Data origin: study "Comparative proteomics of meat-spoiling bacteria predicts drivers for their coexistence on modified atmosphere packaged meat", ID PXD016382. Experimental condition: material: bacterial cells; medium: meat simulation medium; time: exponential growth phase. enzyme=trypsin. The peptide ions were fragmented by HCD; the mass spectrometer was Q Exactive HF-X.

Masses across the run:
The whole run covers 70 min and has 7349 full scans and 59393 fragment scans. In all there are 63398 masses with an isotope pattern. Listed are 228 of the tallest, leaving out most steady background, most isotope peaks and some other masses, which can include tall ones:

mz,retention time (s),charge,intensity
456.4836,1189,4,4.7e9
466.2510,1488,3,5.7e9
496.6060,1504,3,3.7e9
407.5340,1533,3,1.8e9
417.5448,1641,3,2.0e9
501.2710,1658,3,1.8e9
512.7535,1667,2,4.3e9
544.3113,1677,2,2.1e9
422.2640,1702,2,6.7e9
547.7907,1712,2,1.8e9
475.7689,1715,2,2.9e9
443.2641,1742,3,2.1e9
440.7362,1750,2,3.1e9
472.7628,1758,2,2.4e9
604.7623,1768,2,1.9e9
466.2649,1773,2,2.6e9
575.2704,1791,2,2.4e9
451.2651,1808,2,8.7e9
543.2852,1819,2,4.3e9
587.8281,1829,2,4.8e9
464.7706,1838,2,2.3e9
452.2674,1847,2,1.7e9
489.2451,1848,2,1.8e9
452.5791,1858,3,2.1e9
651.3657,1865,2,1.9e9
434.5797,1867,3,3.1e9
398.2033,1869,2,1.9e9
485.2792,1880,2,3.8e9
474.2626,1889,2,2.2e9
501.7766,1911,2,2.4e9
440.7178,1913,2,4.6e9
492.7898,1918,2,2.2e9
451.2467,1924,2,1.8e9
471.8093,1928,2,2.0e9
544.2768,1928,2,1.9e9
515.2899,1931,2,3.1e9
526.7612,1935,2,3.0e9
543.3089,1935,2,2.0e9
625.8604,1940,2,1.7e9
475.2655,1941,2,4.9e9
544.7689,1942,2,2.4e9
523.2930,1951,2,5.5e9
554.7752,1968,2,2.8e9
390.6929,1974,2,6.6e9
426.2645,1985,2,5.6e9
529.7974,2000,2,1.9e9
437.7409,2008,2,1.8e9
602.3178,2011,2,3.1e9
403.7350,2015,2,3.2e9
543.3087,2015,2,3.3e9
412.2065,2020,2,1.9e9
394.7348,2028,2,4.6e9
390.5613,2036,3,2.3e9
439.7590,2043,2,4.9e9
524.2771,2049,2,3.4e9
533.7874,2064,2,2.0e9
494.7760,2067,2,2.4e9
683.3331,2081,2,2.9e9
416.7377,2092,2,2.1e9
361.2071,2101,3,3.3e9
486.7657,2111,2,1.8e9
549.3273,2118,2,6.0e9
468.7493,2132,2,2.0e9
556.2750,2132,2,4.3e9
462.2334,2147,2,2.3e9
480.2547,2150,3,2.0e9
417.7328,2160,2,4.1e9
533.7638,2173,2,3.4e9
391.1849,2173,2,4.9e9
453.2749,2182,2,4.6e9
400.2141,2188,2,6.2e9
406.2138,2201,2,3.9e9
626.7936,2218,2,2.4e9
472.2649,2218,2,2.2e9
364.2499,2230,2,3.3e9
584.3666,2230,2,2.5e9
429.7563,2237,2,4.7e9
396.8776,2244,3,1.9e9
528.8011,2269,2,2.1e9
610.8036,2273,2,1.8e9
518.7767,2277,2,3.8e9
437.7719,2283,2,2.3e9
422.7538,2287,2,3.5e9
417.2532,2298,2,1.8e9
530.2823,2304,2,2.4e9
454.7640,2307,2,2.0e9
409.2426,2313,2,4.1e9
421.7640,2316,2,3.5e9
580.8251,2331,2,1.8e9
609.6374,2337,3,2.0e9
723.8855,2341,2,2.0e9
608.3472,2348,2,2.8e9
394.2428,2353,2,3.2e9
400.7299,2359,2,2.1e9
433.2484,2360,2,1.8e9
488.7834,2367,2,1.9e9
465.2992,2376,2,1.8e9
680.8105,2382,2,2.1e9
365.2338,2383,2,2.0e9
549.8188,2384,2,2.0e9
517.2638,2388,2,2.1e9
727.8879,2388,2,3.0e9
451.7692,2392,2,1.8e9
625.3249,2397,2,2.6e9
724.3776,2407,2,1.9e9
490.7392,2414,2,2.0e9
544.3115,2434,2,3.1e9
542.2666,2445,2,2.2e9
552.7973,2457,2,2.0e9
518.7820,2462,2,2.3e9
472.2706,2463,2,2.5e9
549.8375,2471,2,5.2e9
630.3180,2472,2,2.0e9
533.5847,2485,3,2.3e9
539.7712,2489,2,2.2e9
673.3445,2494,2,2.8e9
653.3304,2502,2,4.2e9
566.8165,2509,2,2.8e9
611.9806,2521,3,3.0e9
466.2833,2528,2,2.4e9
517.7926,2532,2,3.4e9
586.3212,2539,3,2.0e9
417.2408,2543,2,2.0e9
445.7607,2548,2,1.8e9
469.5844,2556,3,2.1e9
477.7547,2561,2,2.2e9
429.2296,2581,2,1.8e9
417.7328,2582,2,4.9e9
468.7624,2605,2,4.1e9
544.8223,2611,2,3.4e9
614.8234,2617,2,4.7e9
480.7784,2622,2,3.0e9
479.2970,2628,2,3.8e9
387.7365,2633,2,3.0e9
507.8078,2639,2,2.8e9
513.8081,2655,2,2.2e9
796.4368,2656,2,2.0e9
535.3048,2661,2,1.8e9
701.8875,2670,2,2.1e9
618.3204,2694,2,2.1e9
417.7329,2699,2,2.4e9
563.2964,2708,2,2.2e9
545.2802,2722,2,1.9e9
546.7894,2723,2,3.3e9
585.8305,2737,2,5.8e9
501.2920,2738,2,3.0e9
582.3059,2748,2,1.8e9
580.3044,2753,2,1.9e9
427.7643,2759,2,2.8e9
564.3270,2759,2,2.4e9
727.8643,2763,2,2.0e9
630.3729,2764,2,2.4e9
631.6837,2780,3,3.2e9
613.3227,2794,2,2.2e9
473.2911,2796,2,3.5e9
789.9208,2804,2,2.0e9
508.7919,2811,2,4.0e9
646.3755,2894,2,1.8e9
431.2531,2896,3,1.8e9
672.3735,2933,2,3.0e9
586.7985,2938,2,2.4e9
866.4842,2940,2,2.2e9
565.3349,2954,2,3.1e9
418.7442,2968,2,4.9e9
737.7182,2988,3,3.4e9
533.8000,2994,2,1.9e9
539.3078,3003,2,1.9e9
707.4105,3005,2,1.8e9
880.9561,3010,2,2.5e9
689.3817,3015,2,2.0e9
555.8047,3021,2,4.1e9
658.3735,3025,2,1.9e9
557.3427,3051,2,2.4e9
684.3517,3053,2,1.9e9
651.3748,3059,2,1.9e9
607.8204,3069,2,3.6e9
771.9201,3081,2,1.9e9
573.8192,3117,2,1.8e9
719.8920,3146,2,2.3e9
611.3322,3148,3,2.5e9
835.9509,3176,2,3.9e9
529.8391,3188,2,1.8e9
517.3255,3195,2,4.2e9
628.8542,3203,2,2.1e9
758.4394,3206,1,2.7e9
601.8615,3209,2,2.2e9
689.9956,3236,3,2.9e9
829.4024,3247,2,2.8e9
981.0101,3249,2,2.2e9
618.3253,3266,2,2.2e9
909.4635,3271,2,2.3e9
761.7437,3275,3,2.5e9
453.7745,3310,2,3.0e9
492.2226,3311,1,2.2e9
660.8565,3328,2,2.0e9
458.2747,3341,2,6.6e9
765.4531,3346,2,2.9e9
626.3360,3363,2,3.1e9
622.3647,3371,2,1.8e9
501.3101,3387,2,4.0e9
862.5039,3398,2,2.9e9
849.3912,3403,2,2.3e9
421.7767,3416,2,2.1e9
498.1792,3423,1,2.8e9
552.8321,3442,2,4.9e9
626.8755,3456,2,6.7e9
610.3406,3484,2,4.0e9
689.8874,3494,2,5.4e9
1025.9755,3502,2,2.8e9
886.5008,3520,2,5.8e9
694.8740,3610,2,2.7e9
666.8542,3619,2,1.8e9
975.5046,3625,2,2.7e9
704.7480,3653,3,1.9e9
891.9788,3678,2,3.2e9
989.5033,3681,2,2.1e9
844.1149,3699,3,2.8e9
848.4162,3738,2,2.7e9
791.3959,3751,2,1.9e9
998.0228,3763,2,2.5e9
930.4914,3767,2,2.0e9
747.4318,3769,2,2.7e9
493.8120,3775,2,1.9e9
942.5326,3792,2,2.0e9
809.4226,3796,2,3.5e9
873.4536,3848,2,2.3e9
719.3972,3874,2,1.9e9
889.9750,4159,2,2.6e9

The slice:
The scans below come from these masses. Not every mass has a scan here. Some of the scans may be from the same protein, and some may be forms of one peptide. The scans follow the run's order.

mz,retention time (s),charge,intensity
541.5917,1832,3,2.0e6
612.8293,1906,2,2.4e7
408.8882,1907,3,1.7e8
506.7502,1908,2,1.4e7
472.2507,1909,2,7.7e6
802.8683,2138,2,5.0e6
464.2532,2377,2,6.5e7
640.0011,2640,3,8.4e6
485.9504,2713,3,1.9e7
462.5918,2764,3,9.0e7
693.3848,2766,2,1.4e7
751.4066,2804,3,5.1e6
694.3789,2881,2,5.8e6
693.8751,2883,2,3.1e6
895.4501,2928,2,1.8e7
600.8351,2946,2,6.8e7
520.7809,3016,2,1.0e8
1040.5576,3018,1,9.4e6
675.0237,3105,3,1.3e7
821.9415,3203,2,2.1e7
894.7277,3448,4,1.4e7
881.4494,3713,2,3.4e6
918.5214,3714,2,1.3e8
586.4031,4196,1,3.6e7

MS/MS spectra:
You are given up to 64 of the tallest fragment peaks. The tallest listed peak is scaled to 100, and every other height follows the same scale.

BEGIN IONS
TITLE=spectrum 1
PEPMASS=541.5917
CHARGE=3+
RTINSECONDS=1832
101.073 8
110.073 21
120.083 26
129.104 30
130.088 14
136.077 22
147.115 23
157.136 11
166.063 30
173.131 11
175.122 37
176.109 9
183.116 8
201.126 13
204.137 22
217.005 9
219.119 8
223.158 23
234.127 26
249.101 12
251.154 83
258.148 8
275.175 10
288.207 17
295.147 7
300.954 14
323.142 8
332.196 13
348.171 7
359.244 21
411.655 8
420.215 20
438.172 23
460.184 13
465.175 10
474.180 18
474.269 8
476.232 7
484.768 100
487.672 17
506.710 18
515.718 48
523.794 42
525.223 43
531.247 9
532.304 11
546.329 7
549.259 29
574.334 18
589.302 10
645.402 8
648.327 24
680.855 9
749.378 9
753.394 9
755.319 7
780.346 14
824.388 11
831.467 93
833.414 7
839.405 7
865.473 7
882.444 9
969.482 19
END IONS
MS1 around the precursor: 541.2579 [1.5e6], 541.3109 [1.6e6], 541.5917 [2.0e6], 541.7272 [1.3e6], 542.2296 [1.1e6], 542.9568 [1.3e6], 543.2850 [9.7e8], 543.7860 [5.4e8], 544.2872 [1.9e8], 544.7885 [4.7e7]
Fragment matches:
101.073 → a1+
110.073 → imm(H)
129.104 → y1-H2O+
130.088 → y1-NH3+
136.077 → imm(Y)
147.115 → y1+
204.137 → y2+
249.101 → b2-NH3+
348.171 → b3-NH3+
420.215 → y4+
476.232 → b4-H2O+
531.247 → y5-H2O+
549.259 → y5+
648.327 → y6+
749.378 → y7+
First choice: QHVEYDTTVETDGK picked at isotope +1
Confidence: 90%
Protein: ABC transporter ATP-binding protein (C122C_1634, A0A9Q3SVL5)

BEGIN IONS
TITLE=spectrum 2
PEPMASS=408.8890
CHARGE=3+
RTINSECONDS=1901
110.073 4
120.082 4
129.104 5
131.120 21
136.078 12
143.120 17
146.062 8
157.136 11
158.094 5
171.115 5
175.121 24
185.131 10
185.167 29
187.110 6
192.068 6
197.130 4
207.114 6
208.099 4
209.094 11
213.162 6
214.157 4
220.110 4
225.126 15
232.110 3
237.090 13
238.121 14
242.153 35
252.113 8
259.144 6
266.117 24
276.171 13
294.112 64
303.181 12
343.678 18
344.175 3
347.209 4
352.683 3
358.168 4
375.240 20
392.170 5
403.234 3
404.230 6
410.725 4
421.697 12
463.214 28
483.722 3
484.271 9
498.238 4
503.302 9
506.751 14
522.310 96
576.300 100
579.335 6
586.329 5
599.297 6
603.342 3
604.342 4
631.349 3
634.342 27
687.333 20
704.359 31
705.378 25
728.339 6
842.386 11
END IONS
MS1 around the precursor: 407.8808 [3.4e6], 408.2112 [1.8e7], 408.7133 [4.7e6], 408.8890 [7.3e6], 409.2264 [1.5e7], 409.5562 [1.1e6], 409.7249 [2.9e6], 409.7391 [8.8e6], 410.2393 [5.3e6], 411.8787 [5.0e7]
Fragment matches:
110.073 → imm(H)
158.094 → y1-NH3+
175.121 → y1+
185.167 → a2+
213.162 → b2+
259.144 → y2-NH3+
276.171 → y2+
347.209 → y3+
421.697 → y7++
484.271 → y4+
498.238 → y9-NH3++
506.751 → y9++
599.297 → y5+
728.339 → y6+
842.386 → y7+
First choice: LVGLNEDHATR
Confidence: 99%
Protein: ABC transporter ATP-binding protein (C122C_1634, A0A9Q3SVL5)
Looks chimeric with: IAMVQTR/2 at m/z 409.74, with b2+ 185.131, y3+ 404.230, y4+ 503.302, y5+ 634.342, y6+ 705.378

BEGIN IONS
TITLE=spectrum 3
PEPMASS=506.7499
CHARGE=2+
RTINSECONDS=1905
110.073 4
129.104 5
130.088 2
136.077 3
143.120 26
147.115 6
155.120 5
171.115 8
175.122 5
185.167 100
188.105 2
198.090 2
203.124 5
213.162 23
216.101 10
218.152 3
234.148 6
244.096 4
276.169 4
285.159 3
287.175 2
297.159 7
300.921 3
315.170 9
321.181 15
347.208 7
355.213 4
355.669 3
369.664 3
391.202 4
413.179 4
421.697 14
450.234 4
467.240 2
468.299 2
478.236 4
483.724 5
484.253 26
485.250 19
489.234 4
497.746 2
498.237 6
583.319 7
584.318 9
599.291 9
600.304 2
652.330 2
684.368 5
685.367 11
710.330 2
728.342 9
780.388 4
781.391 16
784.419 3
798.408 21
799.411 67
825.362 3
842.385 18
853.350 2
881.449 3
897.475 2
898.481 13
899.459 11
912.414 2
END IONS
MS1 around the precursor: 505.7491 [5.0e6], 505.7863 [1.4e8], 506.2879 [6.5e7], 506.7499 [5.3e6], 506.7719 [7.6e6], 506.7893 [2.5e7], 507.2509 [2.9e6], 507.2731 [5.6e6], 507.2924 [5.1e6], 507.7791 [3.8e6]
Relative to scan 2, this peptide measures about 212.16 Da lighter. Recurring here: scan 2's y1+, y2+, y3+, y5+, y6+, y7+ and y7++.
Fragment matches:
110.073 → imm(H)
143.120 → a2+
171.115 → b2+
175.122 → y1+
276.169 → y2+
285.159 → b3+
347.208 → y3+
355.669 → y6-H2O++
413.179 → y7-NH3++
421.697 → y7++
467.240 → y4-NH3+
478.236 → y8++
497.746 → parent-H2O++
498.237 → parent-NH3++
599.291 → y5+
710.330 → y6-H2O+
728.342 → y6+
825.362 → y7-NH3+
842.385 → y7+
First choice: GLNEDHATR
Confidence: 99%
Protein: ABC transporter ATP-binding protein (C122C_1634, A0A9Q3SVL5)

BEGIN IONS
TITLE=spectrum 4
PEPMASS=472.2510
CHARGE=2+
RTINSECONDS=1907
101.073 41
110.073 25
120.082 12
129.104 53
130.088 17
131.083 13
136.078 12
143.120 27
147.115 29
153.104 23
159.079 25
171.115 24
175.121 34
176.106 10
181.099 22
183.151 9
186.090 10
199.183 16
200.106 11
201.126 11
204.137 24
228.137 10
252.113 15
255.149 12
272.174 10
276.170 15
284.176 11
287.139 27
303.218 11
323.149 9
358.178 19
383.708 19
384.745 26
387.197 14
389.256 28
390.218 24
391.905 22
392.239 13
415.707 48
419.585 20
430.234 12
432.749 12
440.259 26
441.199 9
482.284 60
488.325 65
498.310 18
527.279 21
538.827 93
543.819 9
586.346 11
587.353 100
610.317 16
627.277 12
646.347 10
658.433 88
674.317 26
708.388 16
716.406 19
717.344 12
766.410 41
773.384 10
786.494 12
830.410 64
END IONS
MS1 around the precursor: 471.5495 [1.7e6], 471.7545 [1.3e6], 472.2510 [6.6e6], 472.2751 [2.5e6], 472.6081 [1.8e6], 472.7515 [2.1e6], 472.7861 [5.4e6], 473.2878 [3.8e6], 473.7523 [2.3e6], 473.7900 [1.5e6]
Fragment matches:
110.073 → imm(H)
129.104 → y1-H2O+
130.088 → y1-NH3+
143.120 → a2+
147.115 → y1+
153.104 → b2-H2O+
171.115 → b2+
204.137 → y2+
383.708 → y7-CH4SO++
387.197 → y6++
390.218 → y3+
415.707 → y7++
441.199 → int. GVM(ox)H
527.279 → y4+
610.317 → y5-CH4SO+
674.317 → y5+
766.410 → y7-CH4SO+
773.384 → y6+
830.410 → y7+
First choice: IGVM(ox)HWGK
Confidence: 99%
Protein: ABC transporter ATP-binding protein (C122C_1634, A0A9Q3SVL5)

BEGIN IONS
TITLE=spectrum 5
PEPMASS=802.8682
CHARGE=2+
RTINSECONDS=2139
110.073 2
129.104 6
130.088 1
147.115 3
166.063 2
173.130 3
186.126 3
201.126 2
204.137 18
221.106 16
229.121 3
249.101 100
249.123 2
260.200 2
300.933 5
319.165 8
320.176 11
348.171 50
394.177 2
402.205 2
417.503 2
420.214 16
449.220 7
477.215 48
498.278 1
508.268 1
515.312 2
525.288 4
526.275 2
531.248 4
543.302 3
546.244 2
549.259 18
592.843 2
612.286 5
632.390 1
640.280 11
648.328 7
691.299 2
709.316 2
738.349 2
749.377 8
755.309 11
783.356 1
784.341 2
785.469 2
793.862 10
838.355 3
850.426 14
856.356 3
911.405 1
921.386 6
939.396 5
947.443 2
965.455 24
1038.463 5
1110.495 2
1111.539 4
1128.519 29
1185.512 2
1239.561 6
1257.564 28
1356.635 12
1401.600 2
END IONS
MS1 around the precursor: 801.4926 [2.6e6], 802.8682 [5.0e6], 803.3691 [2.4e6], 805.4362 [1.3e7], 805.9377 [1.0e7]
Fragment matches:
110.073 → imm(H)
129.104 → y1-H2O+
130.088 → y1-NH3+
147.115 → y1+
173.130 → int. TV-CO
186.126 → y2-H2O+
201.126 → int. TV
204.137 → y2+
221.106 → a2+
229.121 → int. VE
249.101 → b2+
319.165 → y3+
320.176 → a3+
348.171 → b3+
402.205 → y4-H2O+
420.214 → y4+
449.220 → a4+
477.215 → b4+
531.248 → y5-H2O+
549.259 → y5+
612.286 → a5+
640.280 → b5+
648.328 → y6+
738.349 → y13-H2O++
749.377 → y7+
755.309 → b6+
793.862 → parent-H2O++
838.355 → b7-H2O+
850.426 → y8+
856.356 → b7+
939.396 → b8-H2O+
947.443 → y9-H2O+
965.455 → y9+
1038.463 → b9-H2O+
1128.519 → y10+
1185.512 → b10+
1239.561 → y11-H2O+
1257.564 → y11+
1356.635 → y12+
1401.600 → b12+
First choice: (pyro)-QHVEYDTTVETDGK
Confidence: 99%
Protein: ABC transporter ATP-binding protein (C122C_1634, A0A9Q3SVL5)

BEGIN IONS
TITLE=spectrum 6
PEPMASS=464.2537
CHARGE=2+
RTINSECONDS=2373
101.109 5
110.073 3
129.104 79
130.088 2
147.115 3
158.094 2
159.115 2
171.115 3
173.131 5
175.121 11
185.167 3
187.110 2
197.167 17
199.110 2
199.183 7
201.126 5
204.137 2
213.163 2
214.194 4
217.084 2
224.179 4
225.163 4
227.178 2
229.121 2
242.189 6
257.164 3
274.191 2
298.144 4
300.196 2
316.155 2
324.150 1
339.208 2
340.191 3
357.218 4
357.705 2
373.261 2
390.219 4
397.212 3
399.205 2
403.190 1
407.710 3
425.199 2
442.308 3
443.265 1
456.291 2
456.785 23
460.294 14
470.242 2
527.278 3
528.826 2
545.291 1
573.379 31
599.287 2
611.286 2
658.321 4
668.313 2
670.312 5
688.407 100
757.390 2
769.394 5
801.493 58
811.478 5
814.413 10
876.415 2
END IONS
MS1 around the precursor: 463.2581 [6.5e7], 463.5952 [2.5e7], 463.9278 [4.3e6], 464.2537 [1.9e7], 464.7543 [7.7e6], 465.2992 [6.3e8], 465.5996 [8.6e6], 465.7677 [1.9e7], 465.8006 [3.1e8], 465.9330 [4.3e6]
Relative to scan 4, this peptide measures about 15.99 Da lighter. The peaks in common include that scan's b2+, y1+, y2+, y3+ and y4+. Shifted by that mass, divided by the ion's charge: that scan's y5+ to 658.321, y6+ to 757.390, y7+ to 814.413, y7++ to 407.710.
Fragment matches:
101.109 → imm(K)
110.073 → imm(H)
129.104 → y1-H2O+
130.088 → y1-NH3+
147.115 → y1+
171.115 → b2+
187.110 → y2-NH3+
204.137 → y2+
242.189 → a3+
390.219 → y3+
407.710 → y7++
527.278 → y4+
658.321 → y5+
757.390 → y6+
814.413 → y7+
First choice: IGVMHWGK
Confidence: 90%
Protein: ABC transporter ATP-binding protein (C122C_1634, A0A9Q3SVL5)

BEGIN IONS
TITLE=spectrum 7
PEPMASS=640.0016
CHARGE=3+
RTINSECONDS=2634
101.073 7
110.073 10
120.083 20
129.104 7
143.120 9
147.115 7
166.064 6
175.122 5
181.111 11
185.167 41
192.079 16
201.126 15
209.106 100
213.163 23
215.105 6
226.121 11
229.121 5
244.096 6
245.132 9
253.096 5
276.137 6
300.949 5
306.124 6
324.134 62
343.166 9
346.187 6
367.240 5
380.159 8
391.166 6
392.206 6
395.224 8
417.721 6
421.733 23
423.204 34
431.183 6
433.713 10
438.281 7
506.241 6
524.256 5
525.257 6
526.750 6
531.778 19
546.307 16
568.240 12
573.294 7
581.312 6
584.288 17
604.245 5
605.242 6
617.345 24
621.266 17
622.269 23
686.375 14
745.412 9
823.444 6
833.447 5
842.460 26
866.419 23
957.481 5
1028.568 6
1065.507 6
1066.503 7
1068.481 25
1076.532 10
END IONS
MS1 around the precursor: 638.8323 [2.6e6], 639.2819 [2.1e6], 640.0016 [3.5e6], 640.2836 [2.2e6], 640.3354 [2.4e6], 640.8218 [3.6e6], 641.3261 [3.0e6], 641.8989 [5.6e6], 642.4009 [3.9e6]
Fragment matches:
101.073 → imm(Q)
120.083 → imm(F)
175.122 → y1+
226.121 → b2-NH3+
346.187 → y3+
421.733 → y8++
546.307 → y5+
573.294 → b5+
617.345 → y6+
686.375 → b6+
745.412 → y7+
833.447 → b7+
842.460 → y8+
957.481 → y9+
1076.532 → b9+
First choice: KNAQMIFQDPQASLNGR
Confidence: 99%
Protein: ABC transporter ATP-binding protein (C122C_1634, A0A9Q3SVL5)

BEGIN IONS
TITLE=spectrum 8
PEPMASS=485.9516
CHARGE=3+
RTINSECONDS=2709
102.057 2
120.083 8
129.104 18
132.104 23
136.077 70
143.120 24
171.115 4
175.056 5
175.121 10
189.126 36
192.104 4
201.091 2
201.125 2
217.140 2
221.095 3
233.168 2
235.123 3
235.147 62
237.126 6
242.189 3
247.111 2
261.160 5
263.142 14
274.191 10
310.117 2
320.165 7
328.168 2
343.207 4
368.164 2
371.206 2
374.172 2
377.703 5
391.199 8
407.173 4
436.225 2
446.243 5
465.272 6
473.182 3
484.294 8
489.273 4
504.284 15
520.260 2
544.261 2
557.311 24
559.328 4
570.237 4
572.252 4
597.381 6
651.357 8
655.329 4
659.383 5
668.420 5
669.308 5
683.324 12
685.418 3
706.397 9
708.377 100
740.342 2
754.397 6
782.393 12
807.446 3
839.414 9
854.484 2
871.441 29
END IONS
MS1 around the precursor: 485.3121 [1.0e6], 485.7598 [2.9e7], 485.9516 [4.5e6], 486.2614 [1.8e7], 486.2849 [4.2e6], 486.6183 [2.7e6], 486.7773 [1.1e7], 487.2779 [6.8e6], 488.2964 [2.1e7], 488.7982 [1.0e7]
Fragment matches:
102.057 → imm(E)
120.083 → b2-NH3++
129.104 → y1-H2O+
261.160 → y2+
371.206 → b3+
484.294 → b4+
489.273 → y4+
597.381 → b5+
659.383 → y6+
668.420 → b6+
854.484 → b8+
First choice: VRDIIAEGIDINK
Confidence: 90%
Protein: ABC transporter ATP-binding protein (C122C_1634, A0A9Q3SVL5)
Looks chimeric with: YTFIGDVR/2 at m/z 485.76, with y1+ 175.121, y2+ 274.191, y4+ 446.243, y5+ 559.328, y6+ 706.397, y7+ 807.446

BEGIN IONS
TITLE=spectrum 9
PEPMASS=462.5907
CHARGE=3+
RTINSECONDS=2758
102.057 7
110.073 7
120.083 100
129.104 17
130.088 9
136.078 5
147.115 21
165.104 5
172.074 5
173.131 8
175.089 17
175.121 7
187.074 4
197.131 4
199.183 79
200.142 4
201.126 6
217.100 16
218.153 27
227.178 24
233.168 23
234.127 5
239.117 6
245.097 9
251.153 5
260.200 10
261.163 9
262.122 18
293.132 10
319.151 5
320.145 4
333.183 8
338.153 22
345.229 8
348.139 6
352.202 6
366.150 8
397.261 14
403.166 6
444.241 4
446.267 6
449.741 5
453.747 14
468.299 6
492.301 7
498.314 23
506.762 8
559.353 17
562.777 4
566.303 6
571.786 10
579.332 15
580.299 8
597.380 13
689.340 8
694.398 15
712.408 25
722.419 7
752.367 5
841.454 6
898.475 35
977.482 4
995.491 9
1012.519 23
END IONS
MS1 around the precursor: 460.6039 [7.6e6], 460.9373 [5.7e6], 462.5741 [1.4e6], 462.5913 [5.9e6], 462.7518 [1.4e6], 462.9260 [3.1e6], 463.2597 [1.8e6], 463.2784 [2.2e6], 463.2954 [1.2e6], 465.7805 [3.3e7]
Fragment matches:
102.057 → imm(E)
110.073 → imm(H)
120.083 → imm(F)
129.104 → y1-H2O+
130.088 → y1-NH3+
147.115 → y1+
172.074 → int. NG
173.131 → int. VT-CO
187.074 → int. GE
199.183 → a2+
201.126 → int. VT
227.178 → b2+
233.168 → int. LF-CO
234.127 → int. FN-CO
239.117 → int. TH
251.153 → int. HL
260.200 → y2+
261.163 → int. LF
262.122 → int. FN
352.202 → int. THL
397.261 → y3+
449.741 → y8++
498.314 → y4+
506.762 → y9++
571.786 → y10-NH3++
580.299 → y10++
597.380 → y5+
694.398 → y6-H2O+
712.408 → y6+
841.454 → y7+
898.475 → y8+
995.491 → y9-NH3+
1012.519 → y9+
First choice: ILFNGEDVTHLK
Confidence: 99%
Protein: ABC transporter ATP-binding protein (C122C_1634, A0A9Q3SVL5)

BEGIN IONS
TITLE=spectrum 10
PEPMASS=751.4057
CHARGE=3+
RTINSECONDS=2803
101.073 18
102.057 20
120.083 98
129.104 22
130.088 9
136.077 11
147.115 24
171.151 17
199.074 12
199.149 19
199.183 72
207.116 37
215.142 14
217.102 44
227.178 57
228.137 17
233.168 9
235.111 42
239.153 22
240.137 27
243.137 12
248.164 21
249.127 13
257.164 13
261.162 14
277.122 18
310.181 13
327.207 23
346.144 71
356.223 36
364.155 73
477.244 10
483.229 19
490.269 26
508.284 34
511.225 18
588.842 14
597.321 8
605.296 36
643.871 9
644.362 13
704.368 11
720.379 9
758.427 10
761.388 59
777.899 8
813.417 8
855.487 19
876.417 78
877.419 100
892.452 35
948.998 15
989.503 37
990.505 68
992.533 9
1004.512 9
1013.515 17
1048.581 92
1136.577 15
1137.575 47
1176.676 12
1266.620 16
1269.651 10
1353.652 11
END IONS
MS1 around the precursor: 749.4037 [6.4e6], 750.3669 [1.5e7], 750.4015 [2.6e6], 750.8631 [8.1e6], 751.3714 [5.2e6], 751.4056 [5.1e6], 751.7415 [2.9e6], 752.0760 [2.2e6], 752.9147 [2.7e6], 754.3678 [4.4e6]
Fragment matches:
102.057 → imm(E)
129.104 → y1-H2O+
130.088 → y1-NH3+
136.077 → imm(Y)
147.115 → y1+
199.183 → a2+
227.178 → b2+
248.164 → y2+
356.223 → b3+
490.269 → y4-H2O+
508.284 → y4+
720.379 → y12++
758.427 → y6+
777.899 → y13++
813.417 → y14++
855.487 → y7+
892.452 → y16++
948.998 → y17++
992.533 → y8+
1004.512 → y18-H2O++
1013.515 → y18++
1269.651 → y10+
First choice: LLEIGTADAVYNHPLHPYTK
Confidence: 99%
Protein: ABC transporter ATP-binding protein (C122C_1634, A0A9Q3SVL5)
Looks chimeric with: FSEFLDGVDNQTK/2 at m/z 750.37, with b2+ 235.111, b3+ 364.155, b4+ 511.225, y5+ 605.296, y6+ 704.368, y7+ 761.388, y8+ 876.417, y9+ 989.503, y10+ 1136.577

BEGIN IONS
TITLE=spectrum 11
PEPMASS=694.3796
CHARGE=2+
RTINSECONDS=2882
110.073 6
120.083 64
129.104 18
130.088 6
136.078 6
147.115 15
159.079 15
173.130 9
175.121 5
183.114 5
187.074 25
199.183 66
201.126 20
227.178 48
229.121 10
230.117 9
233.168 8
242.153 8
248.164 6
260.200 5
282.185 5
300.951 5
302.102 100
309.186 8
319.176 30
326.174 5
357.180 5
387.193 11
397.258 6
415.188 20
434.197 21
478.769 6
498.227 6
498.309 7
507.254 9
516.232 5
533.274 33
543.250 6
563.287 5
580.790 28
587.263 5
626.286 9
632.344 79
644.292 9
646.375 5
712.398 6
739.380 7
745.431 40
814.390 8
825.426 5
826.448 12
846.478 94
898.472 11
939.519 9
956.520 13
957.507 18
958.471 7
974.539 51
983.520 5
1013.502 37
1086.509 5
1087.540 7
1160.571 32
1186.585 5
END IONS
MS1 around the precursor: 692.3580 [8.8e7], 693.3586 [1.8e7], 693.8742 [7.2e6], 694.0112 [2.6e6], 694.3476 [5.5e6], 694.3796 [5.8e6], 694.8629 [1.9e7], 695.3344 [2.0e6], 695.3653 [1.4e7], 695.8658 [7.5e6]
Fragment matches:
110.073 → imm(H)
120.083 → imm(F)
129.104 → y1-H2O+
130.088 → y1-NH3+
147.115 → y1+
199.183 → a2+
227.178 → b2+
260.200 → y2+
302.102 → int. N(deam)GE
397.258 → y3+
498.309 → y4+
507.254 → y9++
580.790 → y10++
898.472 → y8+
1013.502 → y9+
1160.571 → y10+
First choice: ILFN(deam)GEDVTHLK picked at isotope +1
Confidence: 80%
Lower-ranked matches: none of these, probability 20%
Protein: ABC transporter ATP-binding protein (C122C_1634, A0A9Q3SVL5), if the peptide is right

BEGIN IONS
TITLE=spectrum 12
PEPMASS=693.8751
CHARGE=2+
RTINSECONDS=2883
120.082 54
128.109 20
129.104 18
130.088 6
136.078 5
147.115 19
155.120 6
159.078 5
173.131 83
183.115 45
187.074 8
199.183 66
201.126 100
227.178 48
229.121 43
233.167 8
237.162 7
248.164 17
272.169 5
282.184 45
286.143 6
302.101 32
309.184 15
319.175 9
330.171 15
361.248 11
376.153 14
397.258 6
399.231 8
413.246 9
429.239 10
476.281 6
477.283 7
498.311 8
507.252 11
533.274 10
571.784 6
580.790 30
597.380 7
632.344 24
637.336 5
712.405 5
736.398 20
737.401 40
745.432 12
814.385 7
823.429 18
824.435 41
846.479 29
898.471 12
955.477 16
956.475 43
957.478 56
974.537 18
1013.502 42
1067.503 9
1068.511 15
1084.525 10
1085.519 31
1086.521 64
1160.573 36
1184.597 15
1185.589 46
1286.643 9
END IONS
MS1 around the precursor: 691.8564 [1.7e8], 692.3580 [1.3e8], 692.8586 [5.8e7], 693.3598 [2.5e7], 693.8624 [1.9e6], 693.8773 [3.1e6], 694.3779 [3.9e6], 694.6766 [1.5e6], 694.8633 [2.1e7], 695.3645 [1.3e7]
Against scan 9, this peptide measures about 0.99 Da heavier. The peaks in common include that scan's b2+, y1+, y3+, y4+, y5+, y6+ and y8+. Moved by the same mass, divided by the ion's charge: scan 9's y9+ to 1013.502, y9++ to 507.252, y10++ to 580.790.
Fragment matches:
120.082 → imm(F)
129.104 → y1-H2O+
130.088 → y1-NH3+
147.115 → y1+
199.183 → a2+
227.178 → b2+
302.101 → int. N(deam)GE
397.258 → y3+
498.311 → y4+
507.252 → y9++
571.784 → y10-H2O++
580.790 → y10++
597.380 → y5+
637.336 → y11++
712.405 → y6+
823.429 → y7-H2O+
824.435 → y7-NH3+
898.471 → y8+
1013.502 → y9+
1160.573 → y10+
First choice: ILFN(deam)GEDVTHLK
Confidence: 98%
Protein: ABC transporter ATP-binding protein (C122C_1634, A0A9Q3SVL5)

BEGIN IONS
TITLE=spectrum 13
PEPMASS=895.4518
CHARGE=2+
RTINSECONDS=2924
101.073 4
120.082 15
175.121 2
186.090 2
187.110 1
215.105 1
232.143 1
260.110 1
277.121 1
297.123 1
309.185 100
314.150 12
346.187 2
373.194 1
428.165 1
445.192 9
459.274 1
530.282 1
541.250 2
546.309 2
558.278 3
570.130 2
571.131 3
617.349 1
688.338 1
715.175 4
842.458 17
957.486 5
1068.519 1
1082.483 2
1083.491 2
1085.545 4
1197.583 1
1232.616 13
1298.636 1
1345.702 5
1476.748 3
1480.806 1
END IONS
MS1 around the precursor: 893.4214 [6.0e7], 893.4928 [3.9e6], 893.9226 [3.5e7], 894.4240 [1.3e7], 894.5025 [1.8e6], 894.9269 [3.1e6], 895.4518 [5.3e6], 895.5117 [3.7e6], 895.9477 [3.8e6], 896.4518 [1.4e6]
Compared with scan 7, the neutral mass is about 128.09 Da lighter. Recurring here: that scan's y1+, y3+, y5+, y6+, y8+ and y9+. Shifted by that mass: that scan's b5+ to 445.192 (b4+ here), b6+ to 558.278 (b5+ here).
Fragment matches:
101.073 → imm(Q)
120.082 → imm(F)
175.121 → y1+
186.090 → b2+
232.143 → y2+
260.110 → int. QM
297.123 → b3-NH3+
314.150 → b3+
346.187 → y3+
373.194 → int. QMI
428.165 → b4-NH3+
445.192 → b4+
459.274 → y4+
530.282 → a5+
541.250 → b5-NH3+
546.309 → y5+
558.278 → b5+
617.349 → y6+
842.458 → y8+
957.486 → y9+
1068.519 → y10-NH3+
1085.545 → y10+
1232.616 → y11+
1345.702 → y12+
1476.748 → y13+
First choice: NAQMIFQDPQASLNGR
Confidence: 99%
Protein: ABC transporter ATP-binding protein (C122C_1634, A0A9Q3SVL5)

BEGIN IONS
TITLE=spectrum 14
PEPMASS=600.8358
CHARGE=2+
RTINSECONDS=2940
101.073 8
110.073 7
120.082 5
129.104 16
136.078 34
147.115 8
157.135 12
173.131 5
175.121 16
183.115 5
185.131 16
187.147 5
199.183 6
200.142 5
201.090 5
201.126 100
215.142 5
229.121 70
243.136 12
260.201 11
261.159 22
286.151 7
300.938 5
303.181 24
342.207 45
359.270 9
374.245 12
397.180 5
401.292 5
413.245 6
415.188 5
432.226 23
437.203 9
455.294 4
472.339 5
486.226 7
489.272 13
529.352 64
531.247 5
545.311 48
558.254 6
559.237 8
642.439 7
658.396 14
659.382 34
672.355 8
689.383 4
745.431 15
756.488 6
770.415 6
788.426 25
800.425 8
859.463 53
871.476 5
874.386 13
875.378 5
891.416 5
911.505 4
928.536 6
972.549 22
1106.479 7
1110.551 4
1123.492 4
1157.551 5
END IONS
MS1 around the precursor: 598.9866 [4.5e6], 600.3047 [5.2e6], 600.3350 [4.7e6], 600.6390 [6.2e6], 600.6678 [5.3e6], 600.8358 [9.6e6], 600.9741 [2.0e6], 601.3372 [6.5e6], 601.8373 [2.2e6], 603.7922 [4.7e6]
Relative to scan 8, this peptide measures about 255.18 Da lighter. Recurring here: scan 8's y2+, y4+ and y6+. Moved by the same mass: scan 8's b4+ to 229.121 (b2+ here), b5+ to 342.207 (b3+ here), b6+ to 413.245 (b4+ here).
Fragment matches:
129.104 → y1-H2O+
147.115 → y1+
157.135 → int. IA-CO
185.131 → int. IA
201.090 → int. AE
201.126 → a2+
229.121 → b2+
261.159 → y2+
342.207 → b3+
374.245 → y3+
413.245 → b4+
415.188 → int. EGID
489.272 → y4+
659.382 → y6+
770.415 → y7-H2O+
788.426 → y7+
859.463 → y8+
972.549 → y9+
First choice: DIIAEGIDINK
Confidence: 99%
Protein: ABC transporter ATP-binding protein (C122C_1634, A0A9Q3SVL5)
Looks chimeric with: QFYHLSDYSIIEQR/3 at m/z 600.30, with y1+ 175.121, y2+ 303.181, y3+ 432.226, y4+ 545.311, y5+ 658.396, y6+ 745.431, b7+ 891.416, y9+ 1110.551

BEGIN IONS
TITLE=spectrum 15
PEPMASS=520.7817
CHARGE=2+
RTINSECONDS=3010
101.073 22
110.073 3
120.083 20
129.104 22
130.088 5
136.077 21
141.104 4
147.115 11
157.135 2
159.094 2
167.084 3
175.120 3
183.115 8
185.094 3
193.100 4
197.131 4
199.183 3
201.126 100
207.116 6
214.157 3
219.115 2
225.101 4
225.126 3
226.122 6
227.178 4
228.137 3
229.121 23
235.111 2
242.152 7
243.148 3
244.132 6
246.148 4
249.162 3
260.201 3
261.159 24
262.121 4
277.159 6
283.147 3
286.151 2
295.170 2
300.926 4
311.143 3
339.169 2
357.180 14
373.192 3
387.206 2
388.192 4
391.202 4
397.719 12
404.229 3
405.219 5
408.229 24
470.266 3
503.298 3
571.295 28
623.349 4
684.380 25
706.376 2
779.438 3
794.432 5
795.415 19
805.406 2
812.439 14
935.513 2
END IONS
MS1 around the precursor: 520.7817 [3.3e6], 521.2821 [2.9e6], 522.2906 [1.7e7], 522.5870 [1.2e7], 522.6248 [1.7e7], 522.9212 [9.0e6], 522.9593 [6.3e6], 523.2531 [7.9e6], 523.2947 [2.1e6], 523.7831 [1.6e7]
Fragment matches:
101.073 → imm(Q)
120.083 → imm(F)
129.104 → y1-H2O+
130.088 → y1-NH3+
136.077 → imm(Y)
147.115 → y1+
201.126 → a2+
214.157 → int. LQ-CO
229.121 → b2+
242.152 → int. LQ
243.148 → y2-H2O+
244.132 → y2-NH3+
249.162 → int. LY-CO
261.159 → y2+
262.121 → int. FN
277.159 → int. LY
283.147 → int. YF-CO
286.151 → y4++
311.143 → int. YF
339.169 → b3-H2O+
357.180 → b3+
391.202 → y3-NH3+
405.219 → int. QLY
408.229 → y3+
470.266 → b4+
571.295 → y4+
684.380 → y5+
795.415 → y6-NH3+
812.439 → y6+
First choice: DLQLYFNK
Confidence: 99%
Protein: ABC transporter ATP-binding protein (C122C_1634, A0A9Q3SVL5)

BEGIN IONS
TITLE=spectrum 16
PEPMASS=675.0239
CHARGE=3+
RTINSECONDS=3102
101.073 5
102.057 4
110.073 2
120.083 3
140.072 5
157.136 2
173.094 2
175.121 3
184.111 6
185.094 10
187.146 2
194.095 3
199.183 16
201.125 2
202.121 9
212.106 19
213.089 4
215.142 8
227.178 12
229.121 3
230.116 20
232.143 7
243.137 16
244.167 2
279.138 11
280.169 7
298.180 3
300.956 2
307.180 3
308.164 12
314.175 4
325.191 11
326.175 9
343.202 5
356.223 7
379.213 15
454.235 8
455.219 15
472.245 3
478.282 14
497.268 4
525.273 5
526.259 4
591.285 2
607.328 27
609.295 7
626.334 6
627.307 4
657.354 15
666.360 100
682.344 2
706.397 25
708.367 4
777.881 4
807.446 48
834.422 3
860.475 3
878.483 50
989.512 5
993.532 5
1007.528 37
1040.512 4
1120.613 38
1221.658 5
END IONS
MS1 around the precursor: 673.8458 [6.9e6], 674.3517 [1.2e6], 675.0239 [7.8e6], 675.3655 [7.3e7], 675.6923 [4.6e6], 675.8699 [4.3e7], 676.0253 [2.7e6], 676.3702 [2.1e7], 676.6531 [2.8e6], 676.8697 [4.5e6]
Compared with scan 10, the neutral mass is about 229.15 Da lighter. Recurring here: that scan's b2+ and b3+. Moved by the same mass, divided by the ion's charge: scan 10's y4+ to 279.138 (y2+ here), y7+ to 626.334 (y5+ here), y10+ to 1040.512 (y8+ here), y16++ to 777.881 (y14++ here), y17++ to 834.422 (y15++ here).
Fragment matches:
102.057 → imm(E)
110.073 → imm(H)
199.183 → a2+
227.178 → b2+
279.138 → y2+
356.223 → b3+
626.334 → y5+
777.881 → y14++
834.422 → y15++
1040.512 → y8+
First choice: LLEIGTADAVYNHPLHPY
Confidence: 75%
Lower-ranked matches: none of these, probability 25%
Protein: ABC transporter ATP-binding protein (C122C_1634, A0A9Q3SVL5), if the peptide is right

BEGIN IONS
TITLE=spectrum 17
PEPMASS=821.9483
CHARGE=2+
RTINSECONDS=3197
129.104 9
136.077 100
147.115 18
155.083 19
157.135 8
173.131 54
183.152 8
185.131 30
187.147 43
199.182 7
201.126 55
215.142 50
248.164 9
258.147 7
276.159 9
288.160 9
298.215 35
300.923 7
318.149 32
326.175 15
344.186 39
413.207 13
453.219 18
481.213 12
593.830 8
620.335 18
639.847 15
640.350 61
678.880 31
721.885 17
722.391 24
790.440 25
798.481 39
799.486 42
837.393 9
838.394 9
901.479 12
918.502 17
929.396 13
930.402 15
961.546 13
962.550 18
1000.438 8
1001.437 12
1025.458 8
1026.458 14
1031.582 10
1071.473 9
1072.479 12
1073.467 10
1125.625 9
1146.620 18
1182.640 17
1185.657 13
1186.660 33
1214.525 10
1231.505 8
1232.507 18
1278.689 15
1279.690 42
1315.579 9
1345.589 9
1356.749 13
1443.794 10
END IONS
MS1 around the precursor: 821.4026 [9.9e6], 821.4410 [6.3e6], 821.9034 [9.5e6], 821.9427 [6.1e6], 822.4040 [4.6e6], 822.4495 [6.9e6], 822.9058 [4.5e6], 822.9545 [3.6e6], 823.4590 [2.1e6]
Fragment matches:
129.104 → y1-H2O+
147.115 → y1+
215.142 → a2+
258.147 → y2-H2O+
276.159 → y2+
First choice: ELPAVEISKDVWEK
Confidence: 50%
Lower-ranked matches: SLYPGYYPQLAIEK picked at isotope +1, probability 25%; none of these, probability 25%
Different peptides fit this precursor.
Protein: tRNA pseudouridine synthase B (truB, A0AAW9K0R4, Carnobacterium maltaromaticum), if the peptide is right

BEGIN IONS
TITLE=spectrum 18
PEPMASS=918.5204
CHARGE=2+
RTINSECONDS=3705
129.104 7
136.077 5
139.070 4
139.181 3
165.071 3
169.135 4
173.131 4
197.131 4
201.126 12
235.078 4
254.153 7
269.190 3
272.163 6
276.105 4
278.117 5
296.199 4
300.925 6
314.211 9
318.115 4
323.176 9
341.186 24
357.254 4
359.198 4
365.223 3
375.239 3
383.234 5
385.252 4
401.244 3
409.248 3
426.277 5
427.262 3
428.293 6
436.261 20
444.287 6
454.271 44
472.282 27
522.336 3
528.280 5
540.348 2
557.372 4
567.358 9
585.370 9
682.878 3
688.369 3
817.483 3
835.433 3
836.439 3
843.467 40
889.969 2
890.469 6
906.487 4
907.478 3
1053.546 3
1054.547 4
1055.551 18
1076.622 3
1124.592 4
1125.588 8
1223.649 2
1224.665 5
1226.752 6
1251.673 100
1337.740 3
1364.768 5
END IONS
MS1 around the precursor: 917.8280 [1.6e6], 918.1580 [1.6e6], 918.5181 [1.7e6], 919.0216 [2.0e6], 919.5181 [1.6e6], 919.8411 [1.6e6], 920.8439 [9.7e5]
Fragment matches:
169.135 → int. PV-CO
173.131 → a2+
197.131 → int. PV
201.126 → b2+
254.153 → int. LSA-H2O
272.163 → int. LSA
296.199 → b3-H2O+
314.211 → b3+
375.239 → y3+
383.234 → b4-H2O+
385.252 → int. LLSA
401.244 → b4+
444.287 → a5+
454.271 → b5-H2O+
472.282 → b5+
528.280 → y9++
557.372 → a6+
567.358 → b6-H2O+
585.370 → b6+
682.878 → y12++
843.467 → y7+
1055.551 → y9+
1251.673 → y11+
1364.768 → y12+
First choice: SLLSAIPVPDPEIESLR
Confidence: 99%
Protein: ABC transporter ATP-binding protein (C122C_1634, A0A9Q3SVL5)

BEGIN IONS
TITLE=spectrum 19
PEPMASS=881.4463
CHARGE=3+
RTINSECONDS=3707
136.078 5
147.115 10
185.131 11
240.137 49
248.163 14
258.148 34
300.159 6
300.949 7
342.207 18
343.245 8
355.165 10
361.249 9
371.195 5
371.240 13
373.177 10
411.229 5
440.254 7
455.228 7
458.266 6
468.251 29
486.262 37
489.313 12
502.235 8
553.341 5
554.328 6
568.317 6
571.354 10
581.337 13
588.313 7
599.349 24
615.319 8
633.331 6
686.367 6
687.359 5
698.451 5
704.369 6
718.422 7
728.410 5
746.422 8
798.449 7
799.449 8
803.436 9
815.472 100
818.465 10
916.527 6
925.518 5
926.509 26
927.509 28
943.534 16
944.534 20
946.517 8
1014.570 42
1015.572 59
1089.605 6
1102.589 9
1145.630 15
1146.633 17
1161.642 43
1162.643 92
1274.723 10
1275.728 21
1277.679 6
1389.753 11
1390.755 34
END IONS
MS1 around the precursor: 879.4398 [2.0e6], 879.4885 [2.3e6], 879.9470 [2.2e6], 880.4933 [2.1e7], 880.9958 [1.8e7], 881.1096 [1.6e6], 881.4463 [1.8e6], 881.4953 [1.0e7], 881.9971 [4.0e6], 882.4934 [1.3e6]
Fragment matches: none
First choice: no confident match

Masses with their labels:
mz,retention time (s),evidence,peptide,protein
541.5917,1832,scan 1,QHVEYDTTVETDGK picked at isotope +1,ABC transporter ATP-binding protein (A0A9Q3SVL5)
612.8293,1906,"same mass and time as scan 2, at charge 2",LVGLNEDHATR,ABC transporter ATP-binding protein (A0A9Q3SVL5)
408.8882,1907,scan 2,LVGLNEDHATR,ABC transporter ATP-binding protein (A0A9Q3SVL5)
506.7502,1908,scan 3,GLNEDHATR,ABC transporter ATP-binding protein (A0A9Q3SVL5)
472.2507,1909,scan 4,IGVM(ox)HWGK,ABC transporter ATP-binding protein (A0A9Q3SVL5)
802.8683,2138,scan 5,(pyro)-QHVEYDTTVETDGK,ABC transporter ATP-binding protein (A0A9Q3SVL5)
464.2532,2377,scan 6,IGVMHWGK,ABC transporter ATP-binding protein (A0A9Q3SVL5)
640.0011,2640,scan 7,KNAQMIFQDPQASLNGR,ABC transporter ATP-binding protein (A0A9Q3SVL5)
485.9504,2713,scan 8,VRDIIAEGIDINK,ABC transporter ATP-binding protein (A0A9Q3SVL5)
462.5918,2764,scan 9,ILFNGEDVTHLK,ABC transporter ATP-binding protein (A0A9Q3SVL5)
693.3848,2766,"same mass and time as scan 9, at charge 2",ILFNGEDVTHLK,ABC transporter ATP-binding protein (A0A9Q3SVL5)
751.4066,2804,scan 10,LLEIGTADAVYNHPLHPYTK,ABC transporter ATP-binding protein (A0A9Q3SVL5)
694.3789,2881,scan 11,ILFN(deam)GEDVTHLK picked at isotope +1 (uncertain),"ABC transporter ATP-binding protein (A0A9Q3SVL5), if the peptide is right"
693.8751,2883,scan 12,ILFN(deam)GEDVTHLK,ABC transporter ATP-binding protein (A0A9Q3SVL5)
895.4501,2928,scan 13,NAQMIFQDPQASLNGR,ABC transporter ATP-binding protein (A0A9Q3SVL5)
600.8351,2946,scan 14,DIIAEGIDINK,ABC transporter ATP-binding protein (A0A9Q3SVL5)
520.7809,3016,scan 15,DLQLYFNK,ABC transporter ATP-binding protein (A0A9Q3SVL5)
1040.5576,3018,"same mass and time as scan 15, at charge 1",DLQLYFNK,ABC transporter ATP-binding protein (A0A9Q3SVL5)
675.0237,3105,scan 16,LLEIGTADAVYNHPLHPY (uncertain),"ABC transporter ATP-binding protein (A0A9Q3SVL5), if the peptide is right"
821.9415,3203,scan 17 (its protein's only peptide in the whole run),ELPAVEISKDVWEK (only a guess),"truB, if the peptide is right (rests on one peptide)"
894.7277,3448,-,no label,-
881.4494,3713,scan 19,no label,-
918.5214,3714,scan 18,SLLSAIPVPDPEIESLR,ABC transporter ATP-binding protein (A0A9Q3SVL5)
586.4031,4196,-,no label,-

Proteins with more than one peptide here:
- Scans 1, 2, 3, 4, 5, 6, 7, 8, 9, 10, 12, 13, 14, 15 and 18: 12 peptides of ABC transporter ATP-binding protein (C122C_1634, A0A9Q3SVL5). These scans cover residues 14-21, 71-82, 91-107, 110-122, 140-150 and 225-283 of its 312 residues. Scans 11 and 16 may belong here too.